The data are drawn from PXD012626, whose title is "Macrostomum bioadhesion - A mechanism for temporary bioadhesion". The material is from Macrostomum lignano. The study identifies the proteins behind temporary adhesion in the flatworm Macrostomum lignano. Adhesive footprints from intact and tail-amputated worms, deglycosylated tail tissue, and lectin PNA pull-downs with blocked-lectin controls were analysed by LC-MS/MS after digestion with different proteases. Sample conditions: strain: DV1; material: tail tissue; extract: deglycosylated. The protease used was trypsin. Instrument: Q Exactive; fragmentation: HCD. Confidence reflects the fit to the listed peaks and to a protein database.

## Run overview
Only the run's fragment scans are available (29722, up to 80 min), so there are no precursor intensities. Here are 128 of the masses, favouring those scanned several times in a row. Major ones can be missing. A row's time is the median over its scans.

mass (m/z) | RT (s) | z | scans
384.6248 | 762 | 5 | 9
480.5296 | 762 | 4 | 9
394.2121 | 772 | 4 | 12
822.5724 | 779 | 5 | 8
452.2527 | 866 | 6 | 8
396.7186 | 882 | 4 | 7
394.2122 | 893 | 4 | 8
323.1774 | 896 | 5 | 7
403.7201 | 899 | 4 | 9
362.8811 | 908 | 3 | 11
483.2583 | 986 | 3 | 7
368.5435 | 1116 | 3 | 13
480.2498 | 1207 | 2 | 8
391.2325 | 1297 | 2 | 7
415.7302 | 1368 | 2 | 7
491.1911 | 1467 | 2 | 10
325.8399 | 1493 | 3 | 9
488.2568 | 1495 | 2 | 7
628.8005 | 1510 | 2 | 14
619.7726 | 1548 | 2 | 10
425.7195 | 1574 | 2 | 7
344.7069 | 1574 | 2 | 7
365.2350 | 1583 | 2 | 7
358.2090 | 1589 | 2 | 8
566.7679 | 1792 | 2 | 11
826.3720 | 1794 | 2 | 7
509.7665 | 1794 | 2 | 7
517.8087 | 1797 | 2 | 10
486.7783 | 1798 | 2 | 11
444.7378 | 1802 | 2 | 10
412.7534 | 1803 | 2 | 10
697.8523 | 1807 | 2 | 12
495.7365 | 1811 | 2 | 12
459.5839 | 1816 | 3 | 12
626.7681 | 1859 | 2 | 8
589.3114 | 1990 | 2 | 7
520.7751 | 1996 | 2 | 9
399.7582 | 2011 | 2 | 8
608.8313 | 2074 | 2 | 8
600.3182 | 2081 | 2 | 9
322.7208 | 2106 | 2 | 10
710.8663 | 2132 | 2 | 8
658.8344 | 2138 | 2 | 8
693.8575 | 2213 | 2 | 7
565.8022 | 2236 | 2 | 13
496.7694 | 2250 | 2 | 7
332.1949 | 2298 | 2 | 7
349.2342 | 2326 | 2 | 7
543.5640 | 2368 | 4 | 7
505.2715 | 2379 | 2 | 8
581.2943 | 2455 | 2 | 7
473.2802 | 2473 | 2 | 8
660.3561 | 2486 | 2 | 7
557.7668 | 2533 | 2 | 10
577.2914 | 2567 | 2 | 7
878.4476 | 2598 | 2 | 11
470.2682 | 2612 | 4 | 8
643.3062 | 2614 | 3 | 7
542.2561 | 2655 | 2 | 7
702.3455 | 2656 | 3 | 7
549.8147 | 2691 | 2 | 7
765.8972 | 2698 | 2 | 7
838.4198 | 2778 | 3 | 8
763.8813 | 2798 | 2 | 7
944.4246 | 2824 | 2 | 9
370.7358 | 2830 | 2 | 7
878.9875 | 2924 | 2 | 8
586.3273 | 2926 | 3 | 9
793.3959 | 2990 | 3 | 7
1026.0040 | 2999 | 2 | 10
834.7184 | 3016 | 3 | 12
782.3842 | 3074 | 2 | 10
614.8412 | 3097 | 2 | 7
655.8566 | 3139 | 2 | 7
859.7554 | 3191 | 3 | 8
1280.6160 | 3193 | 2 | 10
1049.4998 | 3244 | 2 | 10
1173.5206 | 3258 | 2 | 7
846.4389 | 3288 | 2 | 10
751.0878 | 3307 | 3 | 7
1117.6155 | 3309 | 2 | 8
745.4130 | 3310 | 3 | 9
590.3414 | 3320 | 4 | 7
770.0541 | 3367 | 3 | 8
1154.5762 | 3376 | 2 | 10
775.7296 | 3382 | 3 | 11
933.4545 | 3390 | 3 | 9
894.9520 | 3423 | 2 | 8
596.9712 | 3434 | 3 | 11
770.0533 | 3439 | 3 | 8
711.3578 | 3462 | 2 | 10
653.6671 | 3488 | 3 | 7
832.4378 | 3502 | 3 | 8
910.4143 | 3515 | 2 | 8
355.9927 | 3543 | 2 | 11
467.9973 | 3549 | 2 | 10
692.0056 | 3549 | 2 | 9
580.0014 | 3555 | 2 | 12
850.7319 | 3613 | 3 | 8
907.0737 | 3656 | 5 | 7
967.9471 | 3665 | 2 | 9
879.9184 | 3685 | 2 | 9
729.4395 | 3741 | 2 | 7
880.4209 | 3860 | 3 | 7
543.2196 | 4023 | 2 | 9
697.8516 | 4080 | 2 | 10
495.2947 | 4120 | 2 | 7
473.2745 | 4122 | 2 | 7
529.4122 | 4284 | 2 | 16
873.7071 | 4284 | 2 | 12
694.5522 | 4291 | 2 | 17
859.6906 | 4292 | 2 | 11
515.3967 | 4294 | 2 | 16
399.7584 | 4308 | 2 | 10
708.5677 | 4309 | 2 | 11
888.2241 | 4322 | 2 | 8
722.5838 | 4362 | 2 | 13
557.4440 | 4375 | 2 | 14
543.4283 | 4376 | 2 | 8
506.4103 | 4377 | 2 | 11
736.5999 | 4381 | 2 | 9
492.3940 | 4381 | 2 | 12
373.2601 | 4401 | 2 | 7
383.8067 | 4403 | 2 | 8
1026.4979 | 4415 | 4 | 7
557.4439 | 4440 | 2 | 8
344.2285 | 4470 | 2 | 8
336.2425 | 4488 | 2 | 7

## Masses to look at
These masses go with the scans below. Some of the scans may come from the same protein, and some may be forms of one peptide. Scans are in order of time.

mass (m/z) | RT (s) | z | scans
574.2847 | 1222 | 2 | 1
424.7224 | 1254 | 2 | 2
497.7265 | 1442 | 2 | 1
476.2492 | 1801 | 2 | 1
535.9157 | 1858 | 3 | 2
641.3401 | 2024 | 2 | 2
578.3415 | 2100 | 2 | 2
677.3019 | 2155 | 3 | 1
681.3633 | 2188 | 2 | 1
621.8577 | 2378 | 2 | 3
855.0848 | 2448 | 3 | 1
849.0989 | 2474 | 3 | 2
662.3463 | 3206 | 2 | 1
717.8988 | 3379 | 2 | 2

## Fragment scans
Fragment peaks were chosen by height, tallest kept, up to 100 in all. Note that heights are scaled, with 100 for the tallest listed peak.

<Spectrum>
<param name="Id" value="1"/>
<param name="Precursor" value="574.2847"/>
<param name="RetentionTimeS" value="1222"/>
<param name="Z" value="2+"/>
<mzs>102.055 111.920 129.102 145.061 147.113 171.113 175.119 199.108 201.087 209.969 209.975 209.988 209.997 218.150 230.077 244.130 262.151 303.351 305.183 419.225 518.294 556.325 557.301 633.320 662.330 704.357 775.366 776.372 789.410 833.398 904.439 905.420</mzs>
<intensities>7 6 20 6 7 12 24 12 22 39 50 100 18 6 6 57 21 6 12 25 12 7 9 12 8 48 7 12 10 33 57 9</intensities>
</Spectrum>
Candidate peptides:
* SGVAEADVNSAK | 0.99
Peak labels: b3+ 244.130, y9+ 904.439, y7+ 704.357, y8+ 833.398, y4+ 419.225, AE internal 201.087, y1-H2O+ 129.102, y3+ 305.183, y5+ 518.294, VA internal 171.113, y6+ 633.320, y1+ 147.113, Imm-E 102.055, b2+ 145.061, y2+ 218.150

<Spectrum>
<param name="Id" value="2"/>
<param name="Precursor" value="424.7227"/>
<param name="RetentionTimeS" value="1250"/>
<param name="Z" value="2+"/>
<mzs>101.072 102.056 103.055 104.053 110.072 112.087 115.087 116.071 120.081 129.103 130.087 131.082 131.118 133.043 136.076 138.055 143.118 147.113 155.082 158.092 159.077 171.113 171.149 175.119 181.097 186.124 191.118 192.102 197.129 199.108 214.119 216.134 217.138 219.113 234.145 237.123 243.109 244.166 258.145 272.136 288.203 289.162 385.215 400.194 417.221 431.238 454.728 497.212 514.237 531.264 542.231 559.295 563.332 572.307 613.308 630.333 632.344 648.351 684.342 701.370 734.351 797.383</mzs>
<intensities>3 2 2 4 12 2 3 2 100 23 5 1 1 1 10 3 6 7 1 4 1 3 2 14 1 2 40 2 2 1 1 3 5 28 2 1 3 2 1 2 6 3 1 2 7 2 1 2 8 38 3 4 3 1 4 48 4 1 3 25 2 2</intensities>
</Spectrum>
Candidate peptides:
* FAVNQNR | 0.99
Peak labels: Imm-F 120.081, y5+ 630.333, a2+ 191.118, y4+ 531.264, b2+ 219.113, y6+ 701.370, y1+ 175.119, y4-NH3+ 514.237, y3+ 417.221, AV-CO internal 143.118, y5-NH3+ 613.308, y1-NH3+ 158.092, y2+ 289.162, NQ internal 243.109, Imm-Q 101.072, AV internal 171.113, y6-NH3+ 684.342, y3-NH3+ 400.194, Imm-R-NH3 112.087, y2-NH3+ 272.136, VN-CO internal 186.124, VN internal 214.119

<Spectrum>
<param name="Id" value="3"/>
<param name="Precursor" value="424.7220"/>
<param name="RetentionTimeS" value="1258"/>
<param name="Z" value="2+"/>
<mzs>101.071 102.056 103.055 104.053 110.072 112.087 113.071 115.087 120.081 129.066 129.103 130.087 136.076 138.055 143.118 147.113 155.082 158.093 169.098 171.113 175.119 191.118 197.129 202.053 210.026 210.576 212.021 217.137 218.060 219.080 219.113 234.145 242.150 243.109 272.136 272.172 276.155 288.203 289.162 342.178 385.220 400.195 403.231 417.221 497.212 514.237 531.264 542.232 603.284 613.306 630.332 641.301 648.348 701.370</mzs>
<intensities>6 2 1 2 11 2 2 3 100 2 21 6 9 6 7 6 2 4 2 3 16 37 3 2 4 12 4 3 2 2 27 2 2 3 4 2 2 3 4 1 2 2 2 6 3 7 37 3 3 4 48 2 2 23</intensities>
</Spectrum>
The same precursor as scan 2 and at about the same time. The peaks in common include scan 2's b2+, y1+, y2+, y3+, y4+, y5+ and y6+.
Candidate peptides:
* FAVNQNR | 0.99
Peak labels: Imm-F 120.081, y5+ 630.332, a2+ 191.118, y4+ 531.264, b2+ 219.113, y6+ 701.370, y1+ 175.119, AV-CO internal 143.118, y4-NH3+ 514.237, y3+ 417.221, Imm-Q 101.071, y5-NH3+ 613.306, y2+ 289.162, y1-NH3+ 158.093, y2-NH3+ 272.136, AV internal 171.113, NQ internal 243.109, Imm-R-NH3 112.087, y3-NH3+ 400.195, VNQ internal 342.178

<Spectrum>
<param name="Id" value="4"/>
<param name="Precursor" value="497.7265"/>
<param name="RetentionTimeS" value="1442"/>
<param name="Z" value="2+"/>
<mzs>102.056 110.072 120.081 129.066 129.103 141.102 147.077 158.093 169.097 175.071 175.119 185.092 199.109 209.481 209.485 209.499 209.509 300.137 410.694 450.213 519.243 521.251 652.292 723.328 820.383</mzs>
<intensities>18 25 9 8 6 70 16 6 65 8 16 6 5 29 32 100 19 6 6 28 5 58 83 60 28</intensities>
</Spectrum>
Candidate peptides:
* SSPAMASMGR | 0.99
Peak labels: y6+ 652.292, PA-CO internal 141.102, PA internal 169.097, y7+ 723.328, y5+ 521.251, y8+ 820.383, y4+ 450.213, a2+ 147.077, y1+ 175.119, b2+ 175.071, y8++ 410.694, PAM internal 300.137, y1-NH3+ 158.093, SP internal 185.092

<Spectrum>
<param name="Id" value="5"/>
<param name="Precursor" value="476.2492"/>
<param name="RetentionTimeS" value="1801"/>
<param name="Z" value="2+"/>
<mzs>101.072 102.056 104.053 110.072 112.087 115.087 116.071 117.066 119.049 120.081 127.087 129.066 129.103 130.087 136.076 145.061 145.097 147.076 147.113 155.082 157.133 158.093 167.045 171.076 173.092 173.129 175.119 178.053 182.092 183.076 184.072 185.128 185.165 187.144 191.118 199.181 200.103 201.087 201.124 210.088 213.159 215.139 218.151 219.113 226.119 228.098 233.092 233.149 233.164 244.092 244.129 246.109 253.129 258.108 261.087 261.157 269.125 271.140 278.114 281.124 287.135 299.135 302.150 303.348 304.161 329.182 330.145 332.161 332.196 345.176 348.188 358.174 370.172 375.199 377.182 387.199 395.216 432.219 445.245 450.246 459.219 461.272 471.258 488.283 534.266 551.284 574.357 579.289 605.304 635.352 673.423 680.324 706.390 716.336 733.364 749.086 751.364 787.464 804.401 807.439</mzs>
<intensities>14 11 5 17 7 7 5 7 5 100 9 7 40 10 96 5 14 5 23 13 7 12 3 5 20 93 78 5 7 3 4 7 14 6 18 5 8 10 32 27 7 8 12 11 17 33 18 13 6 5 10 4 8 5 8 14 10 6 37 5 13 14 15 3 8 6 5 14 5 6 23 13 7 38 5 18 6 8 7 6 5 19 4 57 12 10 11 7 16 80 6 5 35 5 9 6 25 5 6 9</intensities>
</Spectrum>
Candidate peptides:
* GSTAFLAER | 0.99
Peak labels: Imm-F 120.081, y5+ 635.352, y1+ 175.119, y4+ 488.283, y3+ 375.199, y6+ 706.390, b3-H2O+ 228.098, b4-H2O+ 299.135, y3-NH3+ 358.174, y2-NH3+ 287.135, y1-NH3+ 158.093, Imm-E 102.056, y7+ 807.439, y2+ 304.161, a2+ 117.066, Imm-R-NH3 112.087, y7-H2O++ 395.216, b2+ 145.061, AFL internal 332.196, y4-NH3+ 471.258, b3+ 246.109

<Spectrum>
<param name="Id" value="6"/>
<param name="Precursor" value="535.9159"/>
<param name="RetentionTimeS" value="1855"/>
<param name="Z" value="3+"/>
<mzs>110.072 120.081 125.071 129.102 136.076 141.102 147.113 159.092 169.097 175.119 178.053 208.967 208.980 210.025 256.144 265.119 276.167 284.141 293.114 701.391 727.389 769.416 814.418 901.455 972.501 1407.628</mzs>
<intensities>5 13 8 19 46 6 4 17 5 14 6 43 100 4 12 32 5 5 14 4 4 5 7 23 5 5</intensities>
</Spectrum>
Candidate peptides:
* YEEPWSSGASHVTR | 0.90
Peak labels: Imm-Y 136.076, a2+ 265.119, y9+ 901.455, Imm-W 159.092, y1+ 175.119, b2+ 293.114, PW-CO internal 256.144, y8+ 814.418, Imm-H 110.072, y2+ 276.167, PW internal 284.141, y7+ 727.389

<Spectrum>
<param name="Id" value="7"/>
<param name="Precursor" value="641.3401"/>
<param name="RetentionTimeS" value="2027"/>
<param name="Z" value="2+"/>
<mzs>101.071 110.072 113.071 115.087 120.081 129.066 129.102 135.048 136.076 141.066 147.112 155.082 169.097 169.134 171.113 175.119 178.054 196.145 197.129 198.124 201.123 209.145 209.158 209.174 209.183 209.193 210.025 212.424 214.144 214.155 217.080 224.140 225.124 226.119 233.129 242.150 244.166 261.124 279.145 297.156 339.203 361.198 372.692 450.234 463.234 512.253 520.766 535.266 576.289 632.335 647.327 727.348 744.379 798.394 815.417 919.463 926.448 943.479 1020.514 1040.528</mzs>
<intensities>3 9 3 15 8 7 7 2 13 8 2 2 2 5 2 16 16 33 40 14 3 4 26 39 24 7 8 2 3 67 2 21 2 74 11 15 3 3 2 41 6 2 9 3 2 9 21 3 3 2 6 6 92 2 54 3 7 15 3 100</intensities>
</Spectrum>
Candidate peptides:
* QLPQAPASQWR | 0.99
Peak labels: y9+ 1040.528, y6+ 744.379, PQ internal 226.119, a2+ 214.155, y7+ 815.417, PQA internal 297.156, b2-H2O+ 224.140, y9++ 520.766, y1+ 175.119, y8+ 943.479, b2+ 242.150, PQ-CO internal 198.124, y9-NH3++ 512.253, y6++ 372.692, y8-NH3+ 926.448, y5+ 647.327, y6-NH3+ 727.348, b3+ 339.203, a1+ 101.071, y4+ 576.289, b4-NH3+ 450.234, precursor-H2O++ 632.335, y2+ 361.198, y7-NH3+ 798.394, b2-NH3+ 225.124, y8-H2O++ 463.234, AP internal 169.097

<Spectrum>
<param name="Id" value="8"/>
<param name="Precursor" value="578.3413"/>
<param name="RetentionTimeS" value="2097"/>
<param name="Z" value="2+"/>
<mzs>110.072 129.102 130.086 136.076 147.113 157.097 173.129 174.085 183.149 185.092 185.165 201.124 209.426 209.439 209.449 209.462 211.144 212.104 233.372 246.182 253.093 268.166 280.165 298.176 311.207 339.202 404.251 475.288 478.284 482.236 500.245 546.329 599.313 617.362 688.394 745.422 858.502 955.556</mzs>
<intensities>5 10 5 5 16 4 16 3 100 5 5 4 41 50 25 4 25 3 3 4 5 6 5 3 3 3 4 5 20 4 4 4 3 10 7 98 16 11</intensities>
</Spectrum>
Candidate peptides:
* LSPIGAAAASAVK | 0.99
Peak labels: PI-CO internal 183.149, y9+ 745.422, PI internal 211.144, y11++ 478.284, y10+ 858.502, a2+ 173.129, y1+ 147.113, y11+ 955.556, y7+ 617.362, y1-H2O+ 129.102, y8+ 688.394, PIG internal 268.166, SP internal 185.092, b3-H2O+ 280.165, y1-NH3+ 130.086, y5+ 475.288, y4+ 404.251, b2+ 201.124, y6+ 546.329, y2+ 246.182, SP-CO internal 157.097, PIGA internal 339.202, b3+ 298.176

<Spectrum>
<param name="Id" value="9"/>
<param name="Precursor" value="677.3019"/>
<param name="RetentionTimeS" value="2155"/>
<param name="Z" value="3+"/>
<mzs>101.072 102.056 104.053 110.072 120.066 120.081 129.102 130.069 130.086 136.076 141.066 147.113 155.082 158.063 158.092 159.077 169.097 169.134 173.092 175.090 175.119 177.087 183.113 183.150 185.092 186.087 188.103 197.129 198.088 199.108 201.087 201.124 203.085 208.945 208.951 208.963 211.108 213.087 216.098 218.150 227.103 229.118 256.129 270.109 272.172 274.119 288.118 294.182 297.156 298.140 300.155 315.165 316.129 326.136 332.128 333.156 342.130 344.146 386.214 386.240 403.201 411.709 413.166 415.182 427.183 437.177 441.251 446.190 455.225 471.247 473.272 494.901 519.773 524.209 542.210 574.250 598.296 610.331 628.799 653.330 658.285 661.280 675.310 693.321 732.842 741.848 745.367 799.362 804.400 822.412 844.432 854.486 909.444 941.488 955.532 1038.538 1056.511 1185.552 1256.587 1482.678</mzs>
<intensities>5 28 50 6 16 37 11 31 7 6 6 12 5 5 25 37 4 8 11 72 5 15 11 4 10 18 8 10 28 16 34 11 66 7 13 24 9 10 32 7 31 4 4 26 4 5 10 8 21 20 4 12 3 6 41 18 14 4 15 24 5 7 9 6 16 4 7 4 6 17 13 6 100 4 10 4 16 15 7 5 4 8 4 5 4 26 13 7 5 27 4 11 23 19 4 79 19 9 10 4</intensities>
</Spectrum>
Candidate peptides:
* MAEVDPEAEFSPDHSPAAK with an M+2 precursor | 0.90
Peak labels: a2+ 175.090, b2+ 203.085, Imm-M 104.053, b3+ 332.128, Imm-F 120.081, Imm-E 102.056, y8+ 822.412, y14++ 741.848, y4+ 386.240, y9+ 909.444, y6-NH3++ 297.156, PEA internal 298.140, y10+ 1056.511, PEAE internal 427.183, y6+ 610.331, DPE internal 342.130, y5+ 473.272, y1+ 147.113, y2-NH3+ 201.124, y1-H2O+ 129.102, y12+ 1256.587, y11+ 1185.552, DPEA internal 413.166, PEAEFS internal 661.280, y8++ 411.709, y1-NH3+ 130.086, y12++ 628.799, y2+ 218.150, y15++ 799.362, EVD-H2O internal 326.136, y9++ 455.225, Imm-H 110.072, AEVD internal 415.182, y8-H2O+ 804.400, y13++ 693.321, PEAEF internal 574.250, SPDH internal 437.177, AEV internal 300.155, y14+ 1482.678, EVD internal 344.146, y14-H2O++ 732.842, SPA internal 256.129

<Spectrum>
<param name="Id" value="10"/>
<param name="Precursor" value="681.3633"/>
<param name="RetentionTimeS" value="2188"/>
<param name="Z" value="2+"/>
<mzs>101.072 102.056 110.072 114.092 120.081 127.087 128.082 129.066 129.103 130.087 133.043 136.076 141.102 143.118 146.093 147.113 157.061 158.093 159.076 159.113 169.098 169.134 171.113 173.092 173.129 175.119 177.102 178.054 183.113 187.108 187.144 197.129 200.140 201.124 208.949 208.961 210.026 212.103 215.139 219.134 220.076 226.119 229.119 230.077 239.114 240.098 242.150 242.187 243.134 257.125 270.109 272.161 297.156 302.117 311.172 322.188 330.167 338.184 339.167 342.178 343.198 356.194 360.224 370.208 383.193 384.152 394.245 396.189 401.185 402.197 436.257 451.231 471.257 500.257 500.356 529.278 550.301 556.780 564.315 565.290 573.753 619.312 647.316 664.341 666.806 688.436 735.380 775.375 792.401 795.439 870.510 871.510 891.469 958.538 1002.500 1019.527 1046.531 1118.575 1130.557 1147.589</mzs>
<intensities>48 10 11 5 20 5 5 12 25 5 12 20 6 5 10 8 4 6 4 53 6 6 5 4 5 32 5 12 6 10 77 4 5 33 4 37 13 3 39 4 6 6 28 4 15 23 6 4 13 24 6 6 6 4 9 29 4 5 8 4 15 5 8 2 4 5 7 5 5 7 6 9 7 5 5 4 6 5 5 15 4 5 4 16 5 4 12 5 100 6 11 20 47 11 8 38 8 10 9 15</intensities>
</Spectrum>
Candidate peptides:
* TLQQVGANVEFR | 0.99
Peak labels: y7+ 792.401, a2+ 187.144, Imm-Q 101.072, y8+ 891.469, b2+ 215.139, y9+ 1019.527, VE-CO internal 201.124, y1+ 175.119, y2+ 322.188, VE internal 229.119, QQ internal 257.125, Imm-F 120.081, y5+ 664.341, y10+ 1147.589, b3+ 343.198, y10-H2O++ 565.290, GA internal 129.066, y6+ 735.380, Imm-E 102.056, y3+ 451.231, y10-NH3+ 1130.557, y9-NH3+ 1002.500, b4+ 471.257, y4+ 550.301, LQ internal 242.150, y1-NH3+ 158.093, QQV internal 356.194, y7-NH3+ 775.375, b2-H2O+ 197.129, VGAN internal 342.178, y5-NH3+ 647.316, LQQ internal 370.208

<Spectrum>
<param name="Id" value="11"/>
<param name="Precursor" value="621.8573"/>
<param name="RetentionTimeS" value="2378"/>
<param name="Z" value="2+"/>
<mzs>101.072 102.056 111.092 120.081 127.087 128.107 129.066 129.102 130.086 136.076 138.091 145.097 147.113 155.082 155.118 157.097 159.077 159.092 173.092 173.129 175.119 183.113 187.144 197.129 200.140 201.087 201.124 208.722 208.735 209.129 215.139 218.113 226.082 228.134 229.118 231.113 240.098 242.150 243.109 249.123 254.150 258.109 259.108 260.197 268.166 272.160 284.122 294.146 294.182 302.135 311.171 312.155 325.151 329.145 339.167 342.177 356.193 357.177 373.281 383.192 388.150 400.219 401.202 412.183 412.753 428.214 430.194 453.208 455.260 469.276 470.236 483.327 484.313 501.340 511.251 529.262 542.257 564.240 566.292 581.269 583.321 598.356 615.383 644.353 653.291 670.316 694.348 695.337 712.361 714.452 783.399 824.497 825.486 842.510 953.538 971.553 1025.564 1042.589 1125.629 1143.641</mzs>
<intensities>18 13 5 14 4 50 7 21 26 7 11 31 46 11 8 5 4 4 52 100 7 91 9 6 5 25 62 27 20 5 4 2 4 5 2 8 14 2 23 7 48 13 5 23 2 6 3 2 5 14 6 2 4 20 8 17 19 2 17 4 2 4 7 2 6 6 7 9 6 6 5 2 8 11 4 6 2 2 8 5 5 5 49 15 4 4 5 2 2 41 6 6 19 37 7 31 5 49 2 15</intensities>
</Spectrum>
Candidate peptides:
* VTAEQVNQLLK | 0.99
Peak labels: a2+ 173.129, b2-H2O+ 183.113, b2+ 201.124, TA internal 173.092, y9+ 1042.589, y5+ 615.383, b3-H2O+ 254.150, y1+ 147.113, y6+ 714.452, y7+ 842.510, TA-CO internal 145.097, y8+ 971.553, y1-NH3+ 130.086, AE internal 201.087, y2+ 260.197, NQ internal 243.109, y1-H2O+ 129.102, AEQ internal 329.145, NQL internal 356.193, y7-NH3+ 825.486, Imm-Q 101.072, QVN internal 342.177, y3+ 373.281, y10+ 1143.641, TAE internal 302.135, EQ-H2O internal 240.098, EQ internal 258.109, Imm-E 102.056, TA-H2O internal 155.082, y4+ 501.340, y4-NH3+ 484.313, EQV-H2O internal 339.167, b4+ 401.202, TAEQ internal 430.194, y8-H2O+ 953.538, VNQL internal 455.260, b5+ 529.262, b3+ 272.160, AEQV internal 428.214, NQLL internal 469.276, QV-CO internal 200.140, QVNQ internal 470.236, y5-NH3+ 598.356, y9-NH3+ 1025.564, QV internal 228.134, b5-H2O+ 511.251, b4-H2O+ 383.192, TAE-H2O internal 284.122, EQV internal 357.177, y4-H2O+ 483.327, QL internal 242.150, y10-H2O+ 1125.629

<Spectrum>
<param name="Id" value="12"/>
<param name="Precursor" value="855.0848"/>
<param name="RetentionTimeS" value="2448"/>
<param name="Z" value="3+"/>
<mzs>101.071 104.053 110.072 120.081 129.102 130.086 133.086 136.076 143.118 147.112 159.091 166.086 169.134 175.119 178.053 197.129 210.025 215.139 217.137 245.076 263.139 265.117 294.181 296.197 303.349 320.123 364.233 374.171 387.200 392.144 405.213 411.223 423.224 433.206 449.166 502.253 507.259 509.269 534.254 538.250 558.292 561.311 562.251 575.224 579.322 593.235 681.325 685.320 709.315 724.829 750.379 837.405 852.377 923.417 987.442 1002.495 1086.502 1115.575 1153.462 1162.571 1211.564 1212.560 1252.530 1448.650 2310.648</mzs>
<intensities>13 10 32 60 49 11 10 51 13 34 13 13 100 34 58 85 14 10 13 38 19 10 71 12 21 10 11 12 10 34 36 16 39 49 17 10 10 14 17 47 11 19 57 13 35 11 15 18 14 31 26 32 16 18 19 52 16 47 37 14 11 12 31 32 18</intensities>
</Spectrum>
Candidate peptides:
* LLHSQPGPDGIPVVDDATDESAMAK | 0.90
Peak labels: b10+ 1002.495, y1-H2O+ 129.102, b11+ 1115.575, y11+ 1153.462, b5+ 579.322, y1+ 147.112, y14+ 1448.650, Imm-H 110.072, y12+ 1252.530, y14++ 724.829, b5-H2O+ 561.311, y9+ 923.417, PVVD internal 411.223, y8+ 852.377, Imm-Q 101.071, PVV internal 296.197, b3+ 364.233, y1-NH3+ 130.086, b11++ 558.292, Imm-M 104.053, y5+ 507.259

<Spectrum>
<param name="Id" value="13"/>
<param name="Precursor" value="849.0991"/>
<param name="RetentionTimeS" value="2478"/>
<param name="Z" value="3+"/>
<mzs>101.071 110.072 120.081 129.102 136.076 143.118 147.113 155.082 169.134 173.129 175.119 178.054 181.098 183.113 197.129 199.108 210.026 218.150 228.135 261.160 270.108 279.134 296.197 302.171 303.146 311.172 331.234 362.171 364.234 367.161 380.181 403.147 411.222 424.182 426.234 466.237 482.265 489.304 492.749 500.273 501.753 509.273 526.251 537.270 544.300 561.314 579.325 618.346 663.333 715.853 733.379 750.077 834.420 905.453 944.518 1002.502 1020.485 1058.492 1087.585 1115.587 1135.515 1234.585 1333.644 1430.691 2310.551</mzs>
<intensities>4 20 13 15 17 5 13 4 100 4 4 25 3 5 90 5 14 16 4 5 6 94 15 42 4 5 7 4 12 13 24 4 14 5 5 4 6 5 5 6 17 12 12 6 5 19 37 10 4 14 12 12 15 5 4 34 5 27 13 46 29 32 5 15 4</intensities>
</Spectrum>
Candidate peptides:
* LLHSQPGPDGIPVVDDATDESAIAK | 0.99
Peak labels: b11+ 1115.587, b5+ 579.325, b10+ 1002.502, y12+ 1234.585, y11+ 1135.515, Imm-H 110.072, b5-H2O+ 561.314, b10++ 501.753, y2+ 218.150, y14+ 1430.691, PVV internal 296.197, y8+ 834.420, y1-H2O+ 129.102, PVVD internal 411.222, y14++ 715.853, y1+ 147.113, a11+ 1087.585, PGPD internal 367.161, y7+ 733.379, b3+ 364.234, PVVDD internal 526.251, y6+ 618.346, y3+ 331.234, GPD internal 270.108, PGPDGI internal 537.270, y5+ 489.304, PGPDG internal 424.182, b10-H2O++ 492.749, y9+ 905.453, y13+ 1333.644, y10+ 1020.485, Imm-Q 101.071, DDAT internal 403.147

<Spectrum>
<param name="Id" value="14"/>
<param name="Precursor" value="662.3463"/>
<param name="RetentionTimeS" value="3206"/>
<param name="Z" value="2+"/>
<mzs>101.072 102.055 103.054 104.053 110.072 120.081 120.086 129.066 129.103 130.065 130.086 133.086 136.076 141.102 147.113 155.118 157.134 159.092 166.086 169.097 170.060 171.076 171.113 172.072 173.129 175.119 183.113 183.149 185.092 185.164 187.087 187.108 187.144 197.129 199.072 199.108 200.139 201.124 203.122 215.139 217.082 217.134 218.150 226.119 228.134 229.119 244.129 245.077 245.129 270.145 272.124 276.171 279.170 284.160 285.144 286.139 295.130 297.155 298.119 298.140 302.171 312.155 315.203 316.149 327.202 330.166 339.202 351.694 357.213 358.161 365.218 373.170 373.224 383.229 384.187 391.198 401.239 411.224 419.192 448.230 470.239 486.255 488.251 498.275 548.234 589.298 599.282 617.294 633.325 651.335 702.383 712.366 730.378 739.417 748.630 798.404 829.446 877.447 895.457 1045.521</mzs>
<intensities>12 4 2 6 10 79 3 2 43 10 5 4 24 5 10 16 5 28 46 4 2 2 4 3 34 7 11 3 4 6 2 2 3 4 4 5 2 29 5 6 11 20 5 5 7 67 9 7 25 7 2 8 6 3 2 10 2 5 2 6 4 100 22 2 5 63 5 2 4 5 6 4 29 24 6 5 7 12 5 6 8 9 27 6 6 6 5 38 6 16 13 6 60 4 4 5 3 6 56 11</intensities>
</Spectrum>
Candidate peptides:
* LDTVPFKDELF | 0.90
Peak labels: b3-H2O+ 312.155, Imm-F 120.081, b2+ 229.119, b3+ 330.166, PFKDEL internal 730.378, y7+ 895.457, y1+ 166.086, PFKDE internal 617.294, a2+ 201.124, PFK internal 373.224, PFKD internal 488.251, PF internal 245.129, PF-CO internal 217.134, y5+ 651.335, b4-H2O+ 411.224, b9+ 1045.521, DT internal 217.082, KD internal 244.129, KDEL internal 486.255, FK internal 276.171, DE internal 245.077, y7-H2O+ 877.447, DTV-H2O internal 298.140, y2+ 279.170, y5-H2O+ 633.325, y7++ 448.230, y6+ 798.404, FKD internal 391.198, DEL internal 358.161, Imm-E 102.055, KDE internal 373.170, VP internal 197.129, a3+ 302.171, DT-H2O internal 199.072, DTV internal 316.149

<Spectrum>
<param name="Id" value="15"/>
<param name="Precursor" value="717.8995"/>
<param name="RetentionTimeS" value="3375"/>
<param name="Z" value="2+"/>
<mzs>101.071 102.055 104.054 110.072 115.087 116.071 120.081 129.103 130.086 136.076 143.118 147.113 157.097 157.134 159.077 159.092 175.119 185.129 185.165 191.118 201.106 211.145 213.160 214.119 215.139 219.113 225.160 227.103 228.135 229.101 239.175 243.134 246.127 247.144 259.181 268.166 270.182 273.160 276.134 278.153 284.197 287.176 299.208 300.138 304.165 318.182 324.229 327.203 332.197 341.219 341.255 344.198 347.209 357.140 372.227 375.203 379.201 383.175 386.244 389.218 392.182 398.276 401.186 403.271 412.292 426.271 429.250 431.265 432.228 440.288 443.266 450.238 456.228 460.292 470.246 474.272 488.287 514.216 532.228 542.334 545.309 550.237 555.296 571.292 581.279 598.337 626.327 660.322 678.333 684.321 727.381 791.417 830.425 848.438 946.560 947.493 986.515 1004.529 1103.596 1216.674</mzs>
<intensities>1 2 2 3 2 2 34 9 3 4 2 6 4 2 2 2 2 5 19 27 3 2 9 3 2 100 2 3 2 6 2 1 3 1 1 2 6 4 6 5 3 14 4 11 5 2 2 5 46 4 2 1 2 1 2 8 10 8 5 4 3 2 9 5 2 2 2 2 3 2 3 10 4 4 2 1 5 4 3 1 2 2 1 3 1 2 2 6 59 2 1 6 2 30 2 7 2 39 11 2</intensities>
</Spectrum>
Candidate peptides:
* FALVGVGLPMATMK | 0.99
Peak labels: b2+ 219.113, y6+ 678.333, b3+ 332.197, y10+ 1004.529, Imm-F 120.081, y8+ 848.438, a2+ 191.118, LV-CO internal 185.165, y11+ 1103.596, PMA internal 300.138, y4+ 450.238, y3+ 379.201, PMAT internal 401.186, LV internal 213.160, y1-H2O+ 129.103, y6-H2O+ 660.322, y1+ 147.113, y7+ 791.417, PM internal 229.101, LVG internal 270.182, a4+ 403.271, b5+ 488.287, GVGL internal 327.203, y2+ 278.153, AL internal 185.129, a5+ 460.292, ALVG internal 341.219, VG internal 157.097, PMATM internal 532.228, GVG internal 214.119, y4-H2O+ 432.228, ALV internal 284.197, y1-NH3+ 130.086, PM-CO internal 201.106, AL-CO internal 157.134, b4+ 431.265, Imm-M 104.054, y8-H2O+ 830.425, LP internal 211.145, GLP internal 268.166, y10-H2O+ 986.515, y12+ 1216.674, y5+ 581.279

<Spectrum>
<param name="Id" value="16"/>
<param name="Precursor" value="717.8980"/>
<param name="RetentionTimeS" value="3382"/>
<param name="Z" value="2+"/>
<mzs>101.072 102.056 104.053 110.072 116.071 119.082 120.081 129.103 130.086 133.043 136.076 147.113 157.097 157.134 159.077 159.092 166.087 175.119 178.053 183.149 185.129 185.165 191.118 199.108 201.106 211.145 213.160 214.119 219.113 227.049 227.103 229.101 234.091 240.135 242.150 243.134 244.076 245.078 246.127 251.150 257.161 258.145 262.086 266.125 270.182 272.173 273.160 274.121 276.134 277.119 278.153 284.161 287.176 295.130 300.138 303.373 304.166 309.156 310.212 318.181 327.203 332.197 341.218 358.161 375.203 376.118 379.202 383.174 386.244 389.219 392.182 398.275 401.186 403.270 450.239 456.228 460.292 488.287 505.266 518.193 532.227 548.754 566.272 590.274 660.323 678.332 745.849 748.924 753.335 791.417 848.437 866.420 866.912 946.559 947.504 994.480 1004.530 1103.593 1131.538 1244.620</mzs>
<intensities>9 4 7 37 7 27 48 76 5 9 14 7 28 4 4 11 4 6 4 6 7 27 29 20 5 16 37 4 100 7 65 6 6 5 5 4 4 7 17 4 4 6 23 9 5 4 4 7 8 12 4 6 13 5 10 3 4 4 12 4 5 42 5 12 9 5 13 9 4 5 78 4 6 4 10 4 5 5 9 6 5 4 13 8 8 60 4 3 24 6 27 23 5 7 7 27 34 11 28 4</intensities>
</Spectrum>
Same precursor as scan 15 and at about the same time. Recurring here: that scan's y2+, y3+, y4+, y6+, y7+, y8+, y10+ and y11+.
Candidate peptides:
* FALVGVGLPMATMK | 0.99
Peak labels: b2+ 219.113, y1-H2O+ 129.103, y6+ 678.332, Imm-F 120.081, b3+ 332.197, y10+ 1004.530, a2+ 191.118, y8+ 848.437, y3+ 379.202, y11+ 1103.593, y4+ 450.239, PMA internal 300.138, y6-H2O+ 660.323, y9+ 947.504, Imm-M 104.053, y1+ 147.113, PMAT internal 401.186, y7+ 791.417, LVG internal 270.182, b5+ 488.287, a5+ 460.292, GVGL internal 327.203, b2-H2O+ 201.106, y1-NH3+ 130.086, PMATM internal 532.227, ALVG internal 341.218, y2+ 278.153, GVG internal 214.119
Likely also present: GVTC[Carbamidomethyl]IEDMIHQIYTC[Carbamidomethyl]GPR, charge 3, m/z 717.33; its peaks: b2+ 157.097, y1+ 175.119, b3+ 258.145, y2+ 272.173, y5+ 590.274, y6+ 753.335, y7+ 866.420, y8+ 994.480, y9+ 1131.538, y10+ 1244.620

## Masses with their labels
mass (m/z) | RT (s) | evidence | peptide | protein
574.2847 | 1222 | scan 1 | SGVAEADVNSAK | Peptidase M16 inactive domain protein (A0A1I8J1B0)
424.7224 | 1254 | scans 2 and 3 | FAVNQNR | Peptidase M16 inactive domain protein (A0A1I8J1B0)
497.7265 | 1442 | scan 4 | SSPAMASMGR | Peptidase M16 inactive domain protein (A0A1I8J1B0)
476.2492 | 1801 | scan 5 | GSTAFLAER | Peptidase M16 inactive domain protein (A0A1I8J1B0)
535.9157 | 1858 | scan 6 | YEEPWSSGASHVTR | Peptidase M16 inactive domain protein (A0A1I8J1B0)
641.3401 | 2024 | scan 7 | QLPQAPASQWR | Peptidase M16 inactive domain protein (A0A1I8J1B0)
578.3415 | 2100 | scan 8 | LSPIGAAAASAVK | Peptidase M16 inactive domain protein (A0A1I8J1B0)
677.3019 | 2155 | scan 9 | MAEVDPEAEFSPDHSPAAK with an M+2 precursor | Peptidase M16 inactive domain protein (A0A1I8J1B0)
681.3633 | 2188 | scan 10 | TLQQVGANVEFR | Peptidase M16 inactive domain protein (A0A1I8J1B0)
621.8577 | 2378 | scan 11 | VTAEQVNQLLK | Peptidase M16 inactive domain protein (A0A1I8J1B0)
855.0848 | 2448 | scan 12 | LLHSQPGPDGIPVVDDATDESAMAK | a variant or close relative of Peptidase M16 inactive domain protein (A0A1I8J1B0)
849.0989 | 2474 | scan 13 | LLHSQPGPDGIPVVDDATDESAIAK | Peptidase M16 inactive domain protein (A0A1I8J1B0)
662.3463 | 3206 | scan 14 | LDTVPFKDELF | Peptidase M16 inactive domain protein (A0A1I8J1B0)
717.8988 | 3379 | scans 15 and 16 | FALVGVGLPMATMK | Peptidase M16 inactive domain protein (A0A1I8J1B0)

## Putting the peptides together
- Scans 1, 2, 3, 4, 5, 6, 7, 8, 9, 10, 11, 12, 13, 14, 15 and 16: 14 peptides of Peptidase M16 inactive domain protein (A0A1I8J1B0) or of its close relatives.